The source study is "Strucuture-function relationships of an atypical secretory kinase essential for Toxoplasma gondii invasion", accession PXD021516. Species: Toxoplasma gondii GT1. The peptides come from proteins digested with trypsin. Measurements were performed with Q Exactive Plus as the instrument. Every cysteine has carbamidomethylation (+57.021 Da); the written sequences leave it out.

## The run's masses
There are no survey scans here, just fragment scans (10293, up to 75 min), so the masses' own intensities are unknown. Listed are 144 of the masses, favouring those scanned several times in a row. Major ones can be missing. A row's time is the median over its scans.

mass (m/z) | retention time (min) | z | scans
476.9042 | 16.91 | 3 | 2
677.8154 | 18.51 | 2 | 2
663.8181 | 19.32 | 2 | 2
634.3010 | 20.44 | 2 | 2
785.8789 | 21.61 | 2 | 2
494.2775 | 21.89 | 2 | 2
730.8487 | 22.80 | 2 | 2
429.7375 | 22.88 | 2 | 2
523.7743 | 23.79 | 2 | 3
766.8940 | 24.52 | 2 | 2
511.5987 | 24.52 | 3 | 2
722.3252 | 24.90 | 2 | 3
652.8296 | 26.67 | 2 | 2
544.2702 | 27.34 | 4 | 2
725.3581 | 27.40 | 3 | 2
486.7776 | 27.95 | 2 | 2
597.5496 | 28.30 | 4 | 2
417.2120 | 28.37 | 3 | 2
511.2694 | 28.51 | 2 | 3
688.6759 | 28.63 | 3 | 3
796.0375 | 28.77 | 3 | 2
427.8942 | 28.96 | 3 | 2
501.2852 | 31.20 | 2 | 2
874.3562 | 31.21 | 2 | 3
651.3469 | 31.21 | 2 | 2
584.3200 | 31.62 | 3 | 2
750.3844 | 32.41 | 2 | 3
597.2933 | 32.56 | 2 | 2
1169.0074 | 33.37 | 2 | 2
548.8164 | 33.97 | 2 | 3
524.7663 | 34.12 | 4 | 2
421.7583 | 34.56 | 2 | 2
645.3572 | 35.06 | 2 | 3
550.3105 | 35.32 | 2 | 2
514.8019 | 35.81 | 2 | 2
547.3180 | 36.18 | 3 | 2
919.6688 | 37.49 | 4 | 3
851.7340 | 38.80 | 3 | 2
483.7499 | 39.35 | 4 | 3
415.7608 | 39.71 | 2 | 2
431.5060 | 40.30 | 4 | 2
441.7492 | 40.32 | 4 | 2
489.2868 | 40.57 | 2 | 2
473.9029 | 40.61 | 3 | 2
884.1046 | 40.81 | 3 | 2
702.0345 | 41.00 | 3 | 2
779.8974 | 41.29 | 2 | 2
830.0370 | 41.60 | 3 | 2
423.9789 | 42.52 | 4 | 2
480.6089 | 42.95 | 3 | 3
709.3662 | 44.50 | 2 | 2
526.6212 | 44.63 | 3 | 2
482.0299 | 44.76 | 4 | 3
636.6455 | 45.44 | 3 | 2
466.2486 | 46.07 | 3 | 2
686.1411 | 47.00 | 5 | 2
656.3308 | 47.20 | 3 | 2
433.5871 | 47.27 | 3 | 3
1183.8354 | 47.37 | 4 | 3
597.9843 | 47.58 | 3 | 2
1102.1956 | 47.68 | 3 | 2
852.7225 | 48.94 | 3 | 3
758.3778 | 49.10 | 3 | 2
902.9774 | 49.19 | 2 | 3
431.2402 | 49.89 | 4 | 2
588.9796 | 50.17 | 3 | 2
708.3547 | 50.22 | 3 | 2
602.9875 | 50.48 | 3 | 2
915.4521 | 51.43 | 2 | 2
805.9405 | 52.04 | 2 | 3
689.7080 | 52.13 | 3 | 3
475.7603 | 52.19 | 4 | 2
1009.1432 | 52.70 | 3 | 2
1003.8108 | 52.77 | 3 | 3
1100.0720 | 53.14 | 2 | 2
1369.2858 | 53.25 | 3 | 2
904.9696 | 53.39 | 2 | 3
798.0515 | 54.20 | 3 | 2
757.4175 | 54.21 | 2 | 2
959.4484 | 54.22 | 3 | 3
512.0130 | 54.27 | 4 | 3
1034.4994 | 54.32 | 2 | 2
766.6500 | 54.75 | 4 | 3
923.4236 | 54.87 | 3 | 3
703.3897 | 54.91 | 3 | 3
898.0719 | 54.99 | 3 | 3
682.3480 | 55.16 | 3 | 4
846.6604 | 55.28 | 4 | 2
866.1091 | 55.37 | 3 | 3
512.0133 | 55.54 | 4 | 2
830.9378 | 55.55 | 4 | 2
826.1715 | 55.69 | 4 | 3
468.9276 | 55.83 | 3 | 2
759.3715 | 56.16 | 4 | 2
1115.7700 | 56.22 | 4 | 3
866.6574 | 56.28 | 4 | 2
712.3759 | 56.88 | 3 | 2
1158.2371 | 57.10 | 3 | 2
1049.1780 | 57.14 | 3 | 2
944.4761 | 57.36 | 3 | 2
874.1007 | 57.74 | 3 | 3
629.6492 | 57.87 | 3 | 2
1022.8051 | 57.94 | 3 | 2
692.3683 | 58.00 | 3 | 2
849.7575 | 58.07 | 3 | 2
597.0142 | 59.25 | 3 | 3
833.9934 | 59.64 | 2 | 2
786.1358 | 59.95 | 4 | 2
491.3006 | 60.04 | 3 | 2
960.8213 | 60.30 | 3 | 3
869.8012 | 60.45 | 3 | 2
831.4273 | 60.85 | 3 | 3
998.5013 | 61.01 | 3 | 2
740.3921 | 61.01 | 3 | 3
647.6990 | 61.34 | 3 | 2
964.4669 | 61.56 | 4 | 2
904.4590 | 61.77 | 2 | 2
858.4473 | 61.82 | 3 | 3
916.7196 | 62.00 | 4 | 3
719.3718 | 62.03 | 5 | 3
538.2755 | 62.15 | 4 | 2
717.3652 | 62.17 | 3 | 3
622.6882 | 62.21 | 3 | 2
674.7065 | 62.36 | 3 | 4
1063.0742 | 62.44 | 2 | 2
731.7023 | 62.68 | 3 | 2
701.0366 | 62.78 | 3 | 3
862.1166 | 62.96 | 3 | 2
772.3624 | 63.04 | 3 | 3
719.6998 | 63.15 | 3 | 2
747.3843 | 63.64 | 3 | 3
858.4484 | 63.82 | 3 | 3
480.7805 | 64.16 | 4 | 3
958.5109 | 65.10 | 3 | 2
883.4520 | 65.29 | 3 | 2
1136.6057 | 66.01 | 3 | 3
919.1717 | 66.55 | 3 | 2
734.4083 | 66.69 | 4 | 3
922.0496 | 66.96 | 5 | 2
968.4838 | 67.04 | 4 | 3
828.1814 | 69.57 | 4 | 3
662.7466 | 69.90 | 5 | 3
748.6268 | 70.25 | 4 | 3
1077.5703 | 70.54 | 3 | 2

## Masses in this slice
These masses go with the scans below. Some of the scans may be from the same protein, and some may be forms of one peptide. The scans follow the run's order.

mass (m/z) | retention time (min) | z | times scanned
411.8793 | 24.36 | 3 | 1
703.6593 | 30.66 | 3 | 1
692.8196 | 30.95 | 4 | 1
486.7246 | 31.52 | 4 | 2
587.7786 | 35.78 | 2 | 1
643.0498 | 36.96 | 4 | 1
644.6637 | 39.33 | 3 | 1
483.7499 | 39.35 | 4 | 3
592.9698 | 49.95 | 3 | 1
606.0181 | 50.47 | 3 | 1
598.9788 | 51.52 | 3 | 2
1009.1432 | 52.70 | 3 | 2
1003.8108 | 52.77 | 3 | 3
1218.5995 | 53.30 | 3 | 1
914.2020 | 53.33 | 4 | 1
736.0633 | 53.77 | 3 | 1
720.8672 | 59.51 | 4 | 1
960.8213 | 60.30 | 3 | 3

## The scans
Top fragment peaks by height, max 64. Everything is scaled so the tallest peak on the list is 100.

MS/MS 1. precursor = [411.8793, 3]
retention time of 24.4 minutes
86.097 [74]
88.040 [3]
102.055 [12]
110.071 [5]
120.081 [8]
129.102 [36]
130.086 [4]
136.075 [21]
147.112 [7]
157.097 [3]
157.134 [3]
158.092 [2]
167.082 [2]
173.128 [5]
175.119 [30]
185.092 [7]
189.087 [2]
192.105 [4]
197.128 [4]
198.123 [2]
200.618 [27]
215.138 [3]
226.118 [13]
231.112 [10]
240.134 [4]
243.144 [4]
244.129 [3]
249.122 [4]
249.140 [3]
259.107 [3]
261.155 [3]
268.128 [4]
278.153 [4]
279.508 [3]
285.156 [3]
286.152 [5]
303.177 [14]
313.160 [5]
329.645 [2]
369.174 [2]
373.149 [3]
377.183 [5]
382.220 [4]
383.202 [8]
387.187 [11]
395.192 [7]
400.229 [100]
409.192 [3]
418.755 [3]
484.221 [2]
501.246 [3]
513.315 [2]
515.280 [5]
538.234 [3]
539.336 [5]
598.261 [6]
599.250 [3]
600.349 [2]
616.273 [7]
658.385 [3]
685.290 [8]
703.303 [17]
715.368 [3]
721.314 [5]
Putative IDs:
1) TTVEASAERNR - 0.25
2) VGSSEVRGANEK picked at isotope +1 - 0.10
More than one peptide fits the precursor and some of the fragments.
Assignments, assuming the first:
y(1) 175.119
y(1)-NH3 158.092
b(2)-H2O 185.092
imm(E) 102.055

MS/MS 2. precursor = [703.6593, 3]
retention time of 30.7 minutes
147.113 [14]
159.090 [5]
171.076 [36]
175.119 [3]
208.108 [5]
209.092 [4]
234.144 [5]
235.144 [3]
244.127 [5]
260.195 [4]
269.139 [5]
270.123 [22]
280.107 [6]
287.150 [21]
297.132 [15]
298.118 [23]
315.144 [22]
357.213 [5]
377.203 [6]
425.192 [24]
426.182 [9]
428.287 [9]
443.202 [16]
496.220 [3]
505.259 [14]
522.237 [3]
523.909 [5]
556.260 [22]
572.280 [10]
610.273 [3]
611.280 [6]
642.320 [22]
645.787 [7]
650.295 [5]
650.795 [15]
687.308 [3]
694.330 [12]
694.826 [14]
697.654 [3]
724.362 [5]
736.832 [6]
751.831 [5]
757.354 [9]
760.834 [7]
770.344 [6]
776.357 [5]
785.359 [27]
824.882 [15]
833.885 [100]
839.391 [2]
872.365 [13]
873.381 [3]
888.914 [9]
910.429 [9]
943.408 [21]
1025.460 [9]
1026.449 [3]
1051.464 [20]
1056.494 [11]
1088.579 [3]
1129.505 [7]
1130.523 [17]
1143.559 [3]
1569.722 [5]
Putative IDs:
1) QWQPPSGGGSALADDHGATEK - 0.99
Assignments:
y(1) 147.113
y(3) 377.203
y(5) 505.259
y(6) 642.320
y(7) 757.354
y(8) 872.365
y(9) 943.408
y(10) 1056.494
y(16)²⁺ 736.832
y(17) 1569.722
y(17)²⁺ 785.359
y(18)²⁺ 833.885
y(18)³⁺ 556.260
b(2) 315.144
b(3) 443.202
y(5)-H2O²⁺ 244.127
y(17)-H2O²⁺ 776.357
y(18)-H2O²⁺ 824.882
y(19)-H2O²⁺ 888.914
b(2)-H2O 297.132
b(2)-NH3 298.118
b(3)-H2O 425.192
a(2) 287.150
precursor-H2O³⁺ 697.654
imm(W) 159.090

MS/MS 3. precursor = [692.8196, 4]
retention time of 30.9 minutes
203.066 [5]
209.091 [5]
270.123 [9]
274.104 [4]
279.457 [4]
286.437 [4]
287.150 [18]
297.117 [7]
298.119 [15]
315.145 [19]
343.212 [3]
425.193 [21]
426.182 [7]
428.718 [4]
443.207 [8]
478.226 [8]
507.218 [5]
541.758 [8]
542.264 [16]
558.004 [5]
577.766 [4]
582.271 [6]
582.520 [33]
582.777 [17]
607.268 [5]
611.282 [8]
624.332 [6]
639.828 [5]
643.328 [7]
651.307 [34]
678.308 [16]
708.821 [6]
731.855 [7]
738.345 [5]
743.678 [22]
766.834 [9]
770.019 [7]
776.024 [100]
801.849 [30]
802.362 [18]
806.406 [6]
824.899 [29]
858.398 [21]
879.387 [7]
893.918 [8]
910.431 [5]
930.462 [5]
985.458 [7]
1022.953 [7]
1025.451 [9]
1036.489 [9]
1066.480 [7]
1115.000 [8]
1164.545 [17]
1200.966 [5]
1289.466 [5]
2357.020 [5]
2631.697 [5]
Relative to scan 2, this peptide measures about 659.29 Da heavier. Shared peaks include scan 2's b(2) and b(3). Shifted by that mass, divided by the ion's charge: scan 2's y(1) to 806.406 (y(7) here), y(3) to 1036.489 (y(9) here), y(5) to 1164.545 (y(11) here), y(16)²⁺ to 1066.480 (y(22)²⁺ here), y(17)²⁺ to 1115.000 (y(23)²⁺ here).
Putative IDs:
1) QWQPPSGGGSALADDHGATEKAETSDR - 0.99
Assignments:
y(4) 478.226
y(5) 607.268
y(6) 678.308
y(7) 806.406
y(9) 1036.489
y(11) 1164.545
y(11)²⁺ 582.777
y(12)²⁺ 651.307
y(13)²⁺ 708.821
y(15)²⁺ 801.849
y(16)²⁺ 858.398
y(17)²⁺ 893.918
y(21)²⁺ 1022.953
y(22)²⁺ 1066.480
y(23)²⁺ 1115.000
y(23)³⁺ 743.678
y(24)³⁺ 776.024
y(24)⁴⁺ 582.271
b(2) 315.145
b(3) 443.207
y(20)-H2O²⁺ 985.458
b(2)-NH3 298.119
b(3)-H2O 425.193
b(3)-NH3 426.182
a(2) 287.150
internal SD 203.066

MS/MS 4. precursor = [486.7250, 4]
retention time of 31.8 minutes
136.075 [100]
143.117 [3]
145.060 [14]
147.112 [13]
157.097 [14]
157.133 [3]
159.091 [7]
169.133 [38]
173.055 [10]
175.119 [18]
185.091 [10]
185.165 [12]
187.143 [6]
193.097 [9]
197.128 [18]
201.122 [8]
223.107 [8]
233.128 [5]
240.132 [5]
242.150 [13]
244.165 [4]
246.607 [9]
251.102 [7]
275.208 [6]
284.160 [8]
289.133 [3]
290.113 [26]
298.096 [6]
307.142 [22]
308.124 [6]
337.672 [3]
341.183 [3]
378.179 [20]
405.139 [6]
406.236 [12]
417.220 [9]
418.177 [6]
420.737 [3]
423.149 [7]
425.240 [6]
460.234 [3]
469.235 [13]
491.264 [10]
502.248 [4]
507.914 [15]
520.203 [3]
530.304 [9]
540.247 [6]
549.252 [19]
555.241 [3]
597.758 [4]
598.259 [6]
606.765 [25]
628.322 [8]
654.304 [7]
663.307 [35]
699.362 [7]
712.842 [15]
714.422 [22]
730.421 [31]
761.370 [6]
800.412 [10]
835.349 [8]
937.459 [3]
Putative IDs:
1) N[+0.9840]GYSPVIDCHTAHIACK - 0.98
Assignments:
y(1) 147.112
y(2) 307.142
y(3) 378.179
y(4) 491.264
y(5) 628.322
y(6) 699.362
y(7) 800.412
y(8) 937.459
y(8)²⁺ 469.235
y(9)²⁺ 549.252
y(10)²⁺ 606.765
y(11)²⁺ 663.307
y(12)²⁺ 712.842
y(13)²⁺ 761.370
y(13)³⁺ 507.914
b(2) 173.055
b(4) 423.149
b(5) 520.203
y(2)-H2O 289.133
y(2)-NH3 290.113
y(8)-H2O²⁺ 460.234
y(9)-H2O²⁺ 540.247
y(10)-H2O²⁺ 597.758
y(11)-H2O²⁺ 654.304
b(4)-H2O 405.139
a(2) 145.060
a(3) 308.124
internal SP-CO 157.097
internal PV-CO 169.133
internal SP 185.091
internal PV 197.128
internal YS-CO 223.107
internal YS 251.102
internal SPV 284.160
internal CH 298.096
internal PVID 425.240
imm(Y) 136.075

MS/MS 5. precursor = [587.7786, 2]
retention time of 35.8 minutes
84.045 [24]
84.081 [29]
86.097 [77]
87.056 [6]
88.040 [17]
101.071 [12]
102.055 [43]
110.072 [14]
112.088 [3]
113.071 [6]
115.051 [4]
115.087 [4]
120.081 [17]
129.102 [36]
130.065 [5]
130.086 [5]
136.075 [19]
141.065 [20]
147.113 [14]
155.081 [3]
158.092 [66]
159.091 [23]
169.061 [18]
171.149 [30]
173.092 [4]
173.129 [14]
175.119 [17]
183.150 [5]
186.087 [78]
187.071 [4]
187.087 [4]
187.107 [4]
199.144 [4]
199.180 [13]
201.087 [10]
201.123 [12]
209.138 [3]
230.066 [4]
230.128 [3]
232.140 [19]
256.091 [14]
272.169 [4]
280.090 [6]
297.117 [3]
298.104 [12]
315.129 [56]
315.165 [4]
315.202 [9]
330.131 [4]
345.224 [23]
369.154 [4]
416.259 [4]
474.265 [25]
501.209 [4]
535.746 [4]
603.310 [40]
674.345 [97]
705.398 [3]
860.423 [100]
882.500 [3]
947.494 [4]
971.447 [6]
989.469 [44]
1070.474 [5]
Putative IDs:
1) NAEWAEEIGR - 0.99
Assignments:
y(1) 175.119
y(2) 232.140
y(3) 345.224
y(4) 474.265
y(5) 603.310
y(6) 674.345
y(7) 860.423
y(8) 989.469
b(2) 186.087
b(3) 315.129
b(4) 501.209
y(8)-H2O 971.447
b(2)-NH3 169.061
b(3)-H2O 297.117
b(3)-NH3 298.104
a(1) 87.056
a(2) 158.092
internal AE-CO 173.092
internal AE 201.087
internal AEE 330.131
imm(E-H2O) 84.045
imm(L/I) 86.097
imm(E) 102.055
imm(R-NH3) 112.088
imm(W) 159.091

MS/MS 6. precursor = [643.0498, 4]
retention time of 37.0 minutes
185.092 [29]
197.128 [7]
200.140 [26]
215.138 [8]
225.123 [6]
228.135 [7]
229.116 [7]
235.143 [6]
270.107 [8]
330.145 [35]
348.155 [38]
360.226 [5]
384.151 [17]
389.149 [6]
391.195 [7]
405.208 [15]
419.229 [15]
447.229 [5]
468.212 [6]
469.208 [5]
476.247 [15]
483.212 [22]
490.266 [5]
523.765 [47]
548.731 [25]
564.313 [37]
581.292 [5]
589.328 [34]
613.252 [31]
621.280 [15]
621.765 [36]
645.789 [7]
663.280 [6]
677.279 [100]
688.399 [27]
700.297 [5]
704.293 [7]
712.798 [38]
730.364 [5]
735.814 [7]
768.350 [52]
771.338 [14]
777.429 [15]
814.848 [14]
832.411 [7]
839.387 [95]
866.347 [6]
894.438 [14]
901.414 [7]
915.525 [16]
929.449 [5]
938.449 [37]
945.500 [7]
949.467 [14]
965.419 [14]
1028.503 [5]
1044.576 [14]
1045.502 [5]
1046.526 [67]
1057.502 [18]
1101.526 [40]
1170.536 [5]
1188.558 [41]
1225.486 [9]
Putative IDs:
1) SVEM[+15.9949]HHEVMEQAVPGDNVGFNVK - 0.95
Assignments:
y(3) 360.226
y(5) 564.313
y(7) 777.429
y(9) 949.467
y(10) 1046.526
y(10)²⁺ 523.765
b(7) 866.347
b(8) 965.419
b(8)²⁺ 483.212
b(9)²⁺ 548.731
b(10) 1225.486
b(10)²⁺ 613.252
b(11)²⁺ 677.279
b(12)²⁺ 712.798
b(15)²⁺ 839.387
y(4)-NH3 490.266
y(10)-H2O 1028.503
y(19)-NH3²⁺ 1045.502
b(8)-CH4SO 901.414
b(12)-NH3²⁺ 704.293
internal VP 197.128
internal VE 229.116
internal PGD 270.107
internal PGDN 384.151
internal MEQ 389.149

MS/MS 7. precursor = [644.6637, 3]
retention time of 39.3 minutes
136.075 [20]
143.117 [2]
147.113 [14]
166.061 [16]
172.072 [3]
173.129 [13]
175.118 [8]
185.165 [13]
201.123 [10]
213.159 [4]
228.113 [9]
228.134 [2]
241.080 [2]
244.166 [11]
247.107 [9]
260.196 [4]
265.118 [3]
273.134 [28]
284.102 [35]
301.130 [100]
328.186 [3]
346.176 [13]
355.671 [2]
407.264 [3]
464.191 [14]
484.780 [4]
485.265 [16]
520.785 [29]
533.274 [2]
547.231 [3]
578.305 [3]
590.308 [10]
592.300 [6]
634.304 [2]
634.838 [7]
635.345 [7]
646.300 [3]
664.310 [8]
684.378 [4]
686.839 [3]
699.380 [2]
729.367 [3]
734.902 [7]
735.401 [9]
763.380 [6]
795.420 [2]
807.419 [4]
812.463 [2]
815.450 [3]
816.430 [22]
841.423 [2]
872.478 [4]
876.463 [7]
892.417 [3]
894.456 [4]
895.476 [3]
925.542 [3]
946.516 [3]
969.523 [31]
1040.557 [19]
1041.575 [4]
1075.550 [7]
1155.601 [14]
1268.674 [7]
Putative IDs:
1) YHYTVIDAPGHRDFIK - 0.99
Assignments:
y(1) 147.113
y(2) 260.196
y(3) 407.264
y(6) 815.450
y(7) 872.478
y(8) 969.523
y(8)²⁺ 485.265
y(9) 1040.557
y(9)²⁺ 520.785
y(10) 1155.601
y(10)²⁺ 578.305
y(11) 1268.674
y(11)²⁺ 634.838
y(12)²⁺ 684.378
y(13)²⁺ 734.902
y(14)²⁺ 816.430
y(15)³⁺ 590.308
b(2) 301.130
b(3) 464.191
b(5) 664.310
b(7) 892.417
y(14)-H2O²⁺ 807.419
b(4)-H2O 547.231
b(5)-H2O 646.300
a(2) 273.134
internal TV-CO 173.129
internal VI-CO 185.165
internal TV 201.123
internal VI 213.159
internal YT-H2O 247.107
internal YT 265.118
internal VID 328.186
imm(Y) 136.075
y(11)²⁺ 13C 635.345
y(13)²⁺ 13C 735.401

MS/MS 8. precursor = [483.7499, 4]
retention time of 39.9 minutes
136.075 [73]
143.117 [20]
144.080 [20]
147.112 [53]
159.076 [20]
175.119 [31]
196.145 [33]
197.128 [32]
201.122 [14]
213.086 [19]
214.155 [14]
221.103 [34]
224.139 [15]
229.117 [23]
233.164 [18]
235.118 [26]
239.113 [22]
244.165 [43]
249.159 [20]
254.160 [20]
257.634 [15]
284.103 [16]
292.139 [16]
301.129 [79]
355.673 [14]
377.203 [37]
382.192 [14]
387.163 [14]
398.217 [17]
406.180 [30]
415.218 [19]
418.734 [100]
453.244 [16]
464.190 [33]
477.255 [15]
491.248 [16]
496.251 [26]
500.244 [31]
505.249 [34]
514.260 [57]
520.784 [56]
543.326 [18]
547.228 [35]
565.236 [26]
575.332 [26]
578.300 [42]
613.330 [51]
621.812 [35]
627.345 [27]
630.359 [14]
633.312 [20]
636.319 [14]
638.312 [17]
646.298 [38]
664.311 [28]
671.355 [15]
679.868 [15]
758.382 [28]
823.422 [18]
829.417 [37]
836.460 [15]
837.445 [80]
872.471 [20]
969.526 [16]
Same neutral mass as scan 7, in a different charge state. Shared peaks include that scan's b(2), b(3), b(5), y(1), y(7), y(8), y(9)²⁺ and y(10)²⁺.
Putative IDs:
1) YHYTVIDAPGHRDFIK - 0.99
Assignments:
y(1) 147.112
y(7) 872.471
y(8) 969.526
y(9)²⁺ 520.784
y(10)²⁺ 578.300
b(2) 301.129
b(3) 464.190
b(4) 565.236
b(5) 664.311
b(4)-H2O 547.228
b(5)-H2O 646.298
internal PGH 292.139
imm(Y) 136.075
Probable second peptide in the scan: QLLLDRDPHGNVQVAMIHTEK (5+, m/z 483.66): y(3) 377.203, y(4) 514.260, y(5) 627.345, y(6) 758.382, y(7) 829.417

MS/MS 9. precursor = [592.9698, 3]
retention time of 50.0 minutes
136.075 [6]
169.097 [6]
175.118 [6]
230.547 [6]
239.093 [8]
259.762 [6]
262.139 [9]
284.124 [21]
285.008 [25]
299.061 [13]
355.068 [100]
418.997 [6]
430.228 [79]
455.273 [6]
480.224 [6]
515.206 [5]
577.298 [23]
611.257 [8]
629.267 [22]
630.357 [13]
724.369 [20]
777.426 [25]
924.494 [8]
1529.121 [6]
Putative IDs:
1) EAQHYPTLLFFPADK - 0.90
Assignments:
y(2) 262.139
y(4) 430.228
y(5) 577.298
y(6) 724.369
b(5) 629.267
b(5)-H2O 611.257
internal PAD 284.124
imm(Y) 136.075

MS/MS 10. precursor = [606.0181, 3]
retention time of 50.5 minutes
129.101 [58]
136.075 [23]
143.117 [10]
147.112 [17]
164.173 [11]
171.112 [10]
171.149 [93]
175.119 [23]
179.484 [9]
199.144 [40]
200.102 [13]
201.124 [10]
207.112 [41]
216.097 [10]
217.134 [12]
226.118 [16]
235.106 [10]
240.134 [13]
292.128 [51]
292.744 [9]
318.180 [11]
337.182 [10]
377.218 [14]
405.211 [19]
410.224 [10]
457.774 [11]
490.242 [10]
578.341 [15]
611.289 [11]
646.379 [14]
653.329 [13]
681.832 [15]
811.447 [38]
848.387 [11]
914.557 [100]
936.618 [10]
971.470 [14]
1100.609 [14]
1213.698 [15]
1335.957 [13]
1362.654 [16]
Putative IDs:
1) VVSFGIIADPQLGMLKK - 0.90
Assignments:
y(1) 147.112
y(8) 914.557
y(8)²⁺ 457.774
y(10) 1100.609
y(11) 1213.698
b(2) 199.144
y(1)-H2O 129.101
a(2) 171.149
internal SFG 292.128
internal FGI 318.180
internal SFGI 405.211

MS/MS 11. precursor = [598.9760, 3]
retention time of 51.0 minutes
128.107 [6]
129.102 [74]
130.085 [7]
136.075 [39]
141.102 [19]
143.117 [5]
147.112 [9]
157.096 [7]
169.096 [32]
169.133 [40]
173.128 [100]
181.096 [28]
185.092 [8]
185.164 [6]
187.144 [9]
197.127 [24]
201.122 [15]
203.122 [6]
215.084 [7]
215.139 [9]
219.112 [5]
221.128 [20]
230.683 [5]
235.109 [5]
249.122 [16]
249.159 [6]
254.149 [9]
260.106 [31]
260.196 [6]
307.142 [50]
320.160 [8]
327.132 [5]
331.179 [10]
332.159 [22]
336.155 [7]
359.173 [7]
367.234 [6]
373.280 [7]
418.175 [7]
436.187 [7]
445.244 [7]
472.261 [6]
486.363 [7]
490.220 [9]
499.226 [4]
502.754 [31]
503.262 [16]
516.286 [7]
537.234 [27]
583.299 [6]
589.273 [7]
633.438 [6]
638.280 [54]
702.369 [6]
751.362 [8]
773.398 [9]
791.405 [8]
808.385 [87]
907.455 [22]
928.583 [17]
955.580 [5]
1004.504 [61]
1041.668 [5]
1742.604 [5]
Putative IDs:
1) AGMVLTFAPVGLTTECK - 0.99
Assignments:
y(1) 147.112
y(2) 307.142
y(3) 436.187
y(4) 537.234
y(5) 638.280
y(6) 751.362
y(7) 808.385
y(8) 907.455
y(9) 1004.504
y(9)²⁺ 502.754
b(3) 260.106
b(4) 359.173
b(5) 472.261
b(8) 791.405
y(1)-H2O 129.102
y(1)-NH3 130.085
y(3)-H2O 418.175
b(7)-H2O 702.369
b(8)-H2O 773.398
a(4) 331.179
internal PVG 254.149
internal TFA 320.160
internal PVGL 367.234
internal MVLT 445.244

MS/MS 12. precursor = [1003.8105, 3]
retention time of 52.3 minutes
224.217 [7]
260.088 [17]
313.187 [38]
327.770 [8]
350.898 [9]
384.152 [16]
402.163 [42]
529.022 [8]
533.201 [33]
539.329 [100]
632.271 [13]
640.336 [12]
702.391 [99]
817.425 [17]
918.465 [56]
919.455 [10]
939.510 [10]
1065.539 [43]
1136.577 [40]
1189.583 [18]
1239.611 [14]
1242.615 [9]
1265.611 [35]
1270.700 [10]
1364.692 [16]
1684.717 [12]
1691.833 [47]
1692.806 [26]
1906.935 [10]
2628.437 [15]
Putative IDs:
1) SGDAAMVNMEPSKPMVVEAFTDYPPLGR - 0.99
Assignments:
y(5) 539.329
y(6) 702.391
y(7) 817.425
y(8) 918.465
y(9) 1065.539
y(10) 1136.577
y(11) 1265.611
y(12) 1364.692
y(15) 1691.833
y(17) 1906.935
y(21)²⁺ 1189.583
b(3) 260.088
b(5) 402.163
b(6) 533.201
b(7) 632.271
b(5)-H2O 384.152
internal PSK 313.187

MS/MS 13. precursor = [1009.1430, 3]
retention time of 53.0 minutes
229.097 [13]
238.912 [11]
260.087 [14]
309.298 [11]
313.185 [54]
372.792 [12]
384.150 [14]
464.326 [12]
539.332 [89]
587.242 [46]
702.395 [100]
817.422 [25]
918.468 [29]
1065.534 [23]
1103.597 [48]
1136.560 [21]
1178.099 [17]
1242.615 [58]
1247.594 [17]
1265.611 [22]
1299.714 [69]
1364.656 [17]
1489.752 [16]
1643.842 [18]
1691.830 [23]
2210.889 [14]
Putative IDs:
1) SGDAAM[+15.9949]VNMEPSKPMVVEAFTDYPPLGR - 0.40
2) SGDAAMVNM[+15.9949]EPSKPMVVEAFTDYPPLGR - 0.40
3) SGDAAMVNMEPSKPM[+15.9949]VVEAFTDYPPLGR - 0.10
The doubt is over which residue is modified.
Assignments, assuming the first:
y(5) 539.332
y(6) 702.395
y(7) 817.422
y(8) 918.468
y(9) 1065.534
y(10) 1136.560
y(11) 1265.611
y(15) 1691.830
b(3) 260.087
y(11)-H2O 1247.594
b(5)-H2O 384.150
internal PSK 313.185

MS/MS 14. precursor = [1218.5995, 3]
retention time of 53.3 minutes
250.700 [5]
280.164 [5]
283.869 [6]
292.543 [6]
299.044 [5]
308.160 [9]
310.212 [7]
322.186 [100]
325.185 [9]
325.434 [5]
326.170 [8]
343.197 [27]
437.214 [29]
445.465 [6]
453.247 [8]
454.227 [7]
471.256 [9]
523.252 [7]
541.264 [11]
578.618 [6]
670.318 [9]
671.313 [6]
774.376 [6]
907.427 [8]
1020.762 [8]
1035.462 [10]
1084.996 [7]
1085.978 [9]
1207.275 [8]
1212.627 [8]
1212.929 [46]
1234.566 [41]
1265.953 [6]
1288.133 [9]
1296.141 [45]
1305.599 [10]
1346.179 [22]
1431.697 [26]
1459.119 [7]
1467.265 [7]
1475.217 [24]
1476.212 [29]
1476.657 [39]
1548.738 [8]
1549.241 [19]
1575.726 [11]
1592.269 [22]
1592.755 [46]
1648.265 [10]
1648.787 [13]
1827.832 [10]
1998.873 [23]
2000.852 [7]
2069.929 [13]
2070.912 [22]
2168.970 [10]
Putative IDs:
1) QTLQSFSGDVPVLIVAGNHDVGNAPTEQNLDDFR - 0.99
Assignments:
y(2) 322.186
y(3) 437.214
y(7) 907.427
y(10) 1234.566
y(11) 1305.599
y(13) 1476.657
y(14) 1575.726
y(16) 1827.832
y(18) 1998.873
y(19) 2069.929
y(19)²⁺ 1035.462
y(20) 2168.970
y(20)²⁺ 1084.996
y(24)²⁺ 1296.141
y(27)²⁺ 1431.697
y(28)²⁺ 1475.217
y(29)²⁺ 1548.738
y(30)²⁺ 1592.269
b(3) 343.197
b(4) 471.256
b(3)-H2O 325.185
b(3)-NH3 326.170
b(4)-H2O 453.247
b(4)-NH3 454.227
b(5)-NH3 541.264
b(7)-H2O 774.376
precursor-NH3³⁺ 1212.929
internal PVL 310.212
y(29)²⁺ 13C 1549.241

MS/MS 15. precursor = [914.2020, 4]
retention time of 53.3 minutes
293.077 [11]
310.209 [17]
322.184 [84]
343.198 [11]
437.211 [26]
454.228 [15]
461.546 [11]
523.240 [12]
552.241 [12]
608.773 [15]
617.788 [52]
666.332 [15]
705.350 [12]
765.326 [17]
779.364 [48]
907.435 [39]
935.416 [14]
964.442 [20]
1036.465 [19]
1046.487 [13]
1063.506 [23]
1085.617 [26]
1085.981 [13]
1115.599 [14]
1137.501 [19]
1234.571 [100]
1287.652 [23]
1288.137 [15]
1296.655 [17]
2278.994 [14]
Same neutral mass as scan 14, at another charge and at about the same time. Recurring here: scan 14's b(3), y(2), y(3), y(7) and y(10).
Putative IDs:
1) QTLQSFSGDVPVLIVAGNHDVGNAPTEQNLDDFR - 0.90
Assignments:
y(2) 322.184
y(3) 437.211
y(4) 552.241
y(6) 779.364
y(7) 907.435
y(8) 1036.465
y(9) 1137.501
y(10) 1234.571
y(10)²⁺ 617.788
b(3) 343.198
b(6) 705.350
b(9) 964.442
b(10) 1063.506
y(10)-H2O²⁺ 608.773
y(24)-NH3²⁺ 1287.652
b(4)-NH3 454.228
b(10)-NH3 1046.487
internal PVL 310.209

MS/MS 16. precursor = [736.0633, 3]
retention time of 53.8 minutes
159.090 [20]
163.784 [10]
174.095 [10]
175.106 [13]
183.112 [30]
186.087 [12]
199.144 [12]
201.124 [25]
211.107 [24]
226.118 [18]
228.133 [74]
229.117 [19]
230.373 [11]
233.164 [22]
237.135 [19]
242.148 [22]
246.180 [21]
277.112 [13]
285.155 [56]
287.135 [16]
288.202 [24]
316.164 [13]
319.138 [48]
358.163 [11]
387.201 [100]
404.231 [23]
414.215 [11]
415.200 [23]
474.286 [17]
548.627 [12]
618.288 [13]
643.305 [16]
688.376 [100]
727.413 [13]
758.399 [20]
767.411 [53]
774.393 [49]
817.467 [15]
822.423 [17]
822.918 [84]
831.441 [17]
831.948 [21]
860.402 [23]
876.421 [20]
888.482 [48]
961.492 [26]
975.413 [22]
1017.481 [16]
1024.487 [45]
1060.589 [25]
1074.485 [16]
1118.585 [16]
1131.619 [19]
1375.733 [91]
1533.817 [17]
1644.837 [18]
Putative IDs:
1) LNGFIQGTPFADKTLEDIVK - 0.90
Assignments:
y(2) 246.180
y(4) 474.286
y(7) 817.467
y(9) 1060.589
y(10) 1131.619
y(12) 1375.733
y(12)²⁺ 688.376
y(14) 1533.817
y(14)²⁺ 767.411
b(2) 228.133
b(3) 285.155
b(8) 831.441
y(14)-H2O²⁺ 758.399
y(15)-NH3 1644.837
y(15)-H2O²⁺ 822.423
y(15)-NH3²⁺ 822.918
b(2)-NH3 211.107
b(4)-H2O 414.215
b(4)-NH3 415.200
internal QG 186.087
internal DI-CO 201.124
internal DI 229.117
internal IQ 242.148
internal QGT 287.135
internal PFA 316.164
internal NGF 319.138
internal LED 358.163

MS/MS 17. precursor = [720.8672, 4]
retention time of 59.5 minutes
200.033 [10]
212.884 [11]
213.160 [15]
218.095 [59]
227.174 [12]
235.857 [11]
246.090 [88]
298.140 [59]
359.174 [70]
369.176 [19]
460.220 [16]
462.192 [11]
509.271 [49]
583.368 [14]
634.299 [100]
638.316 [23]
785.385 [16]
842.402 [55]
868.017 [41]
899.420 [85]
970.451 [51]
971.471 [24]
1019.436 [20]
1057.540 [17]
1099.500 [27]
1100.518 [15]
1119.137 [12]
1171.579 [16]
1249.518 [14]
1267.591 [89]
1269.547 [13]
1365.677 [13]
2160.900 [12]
Putative IDs:
1) NMITGTSQADVALLVVPAEAGGFEGAFSK - 0.90
Assignments:
y(5) 509.271
y(6) 638.316
y(7) 785.385
y(8) 842.402
y(9) 899.420
y(10) 970.451
y(11) 1099.500
y(13) 1267.591
y(13)²⁺ 634.299
b(2) 246.090
b(3) 359.174
b(4) 460.220
b(10) 1019.436
a(2) 218.095
internal LV 213.160
internal LL 227.174
internal PAE 298.140
internal PAEA 369.176

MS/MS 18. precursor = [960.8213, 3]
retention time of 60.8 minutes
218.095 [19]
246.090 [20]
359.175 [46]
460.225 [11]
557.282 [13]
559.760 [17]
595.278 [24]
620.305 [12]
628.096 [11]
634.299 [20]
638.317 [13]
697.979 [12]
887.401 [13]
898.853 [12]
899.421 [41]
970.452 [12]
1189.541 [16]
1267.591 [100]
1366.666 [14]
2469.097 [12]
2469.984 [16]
Same neutral mass as scan 17, in a different charge state. Recurring here: that scan's b(2), b(3), b(4), y(6), y(9), y(10), y(13) and y(13)²⁺.
Putative IDs:
1) NMITGTSQADVALLVVPAEAGGFEGAFSK - 0.90
Assignments:
y(6) 638.317
y(9) 899.421
y(10) 970.452
y(13) 1267.591
y(13)²⁺ 634.299
y(14) 1366.666
b(2) 246.090
b(3) 359.175
b(4) 460.225
b(12) 1189.541
y(6)-H2O 620.305
b(9)-NH3 887.401
a(2) 218.095

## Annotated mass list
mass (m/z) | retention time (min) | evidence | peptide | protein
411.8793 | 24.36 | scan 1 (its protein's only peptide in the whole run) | TTVEASAERNR (only a guess) | Ser/Thr phosphatase family protein (S7V198), if the peptide is right (rests on one peptide)
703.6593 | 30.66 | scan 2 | QWQPPSGGGSALADDHGATEK | Ser/Thr phosphatase family protein (S7UL09)
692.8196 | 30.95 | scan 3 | QWQPPSGGGSALADDHGATEKAETSDR | Ser/Thr phosphatase family protein (S7UL09)
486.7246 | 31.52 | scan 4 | N[+0.9840]GYSPVIDCHTAHIACK | Elongation factor 1-alpha (B6KN45)
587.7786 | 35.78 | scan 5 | NAEWAEEIGR | Ser/Thr phosphatase family protein (S7UL09)
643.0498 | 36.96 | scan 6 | SVEM[+15.9949]HHEVMEQAVPGDNVGFNVK | Elongation factor 1-alpha (B6KN45)
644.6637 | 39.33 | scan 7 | YHYTVIDAPGHRDFIK | Elongation factor 1-alpha (B6KN45)
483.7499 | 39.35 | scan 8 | YHYTVIDAPGHRDFIK | Elongation factor 1-alpha (B6KN45)
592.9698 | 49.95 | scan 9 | EAQHYPTLLFFPADK | Thioredoxin domain-containing protein (S7WA21)
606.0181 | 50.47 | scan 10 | VVSFGIIADPQLGMLKK | Ser/Thr phosphatase family protein (S7UL09)
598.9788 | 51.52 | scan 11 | AGMVLTFAPVGLTTECK | Elongation factor 1-alpha (B6KN45)
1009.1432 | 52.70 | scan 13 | SGDAAM[+15.9949]VNMEPSKPMVVEAFTDYPPLGR (site uncertain) | Elongation factor 1-alpha (B6KN45)
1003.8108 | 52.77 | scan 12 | SGDAAMVNMEPSKPMVVEAFTDYPPLGR | Elongation factor 1-alpha (B6KN45)
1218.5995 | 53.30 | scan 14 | QTLQSFSGDVPVLIVAGNHDVGNAPTEQNLDDFR | Ser/Thr phosphatase family protein (S7UL09)
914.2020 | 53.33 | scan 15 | QTLQSFSGDVPVLIVAGNHDVGNAPTEQNLDDFR | Ser/Thr phosphatase family protein (S7UL09)
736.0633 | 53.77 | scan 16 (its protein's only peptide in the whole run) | LNGFIQGTPFADKTLEDIVK | Superoxide dismutase [Fe] (S7UM71) (rests on one peptide)
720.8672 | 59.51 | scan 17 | NMITGTSQADVALLVVPAEAGGFEGAFSK | Elongation factor 1-alpha (B6KN45)
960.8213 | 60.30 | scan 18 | NMITGTSQADVALLVVPAEAGGFEGAFSK | Elongation factor 1-alpha (B6KN45)

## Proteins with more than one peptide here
- Scans 2, 3, 5, 10, 14 and 15: 5 peptides of Ser/Thr phosphatase family protein (TGGT1_222840, S7UL09). These scans cover residues 118-171 and 216-249 of its 433 residues.
- Scans 4, 6, 7, 8, 11, 12, 13, 17 and 18: 6 peptides of Elongation factor 1-alpha (TGRH88_019820, B6KN45). These scans cover residues 85-129, 260-299, 341-357 and 382-409 of its 448 residues.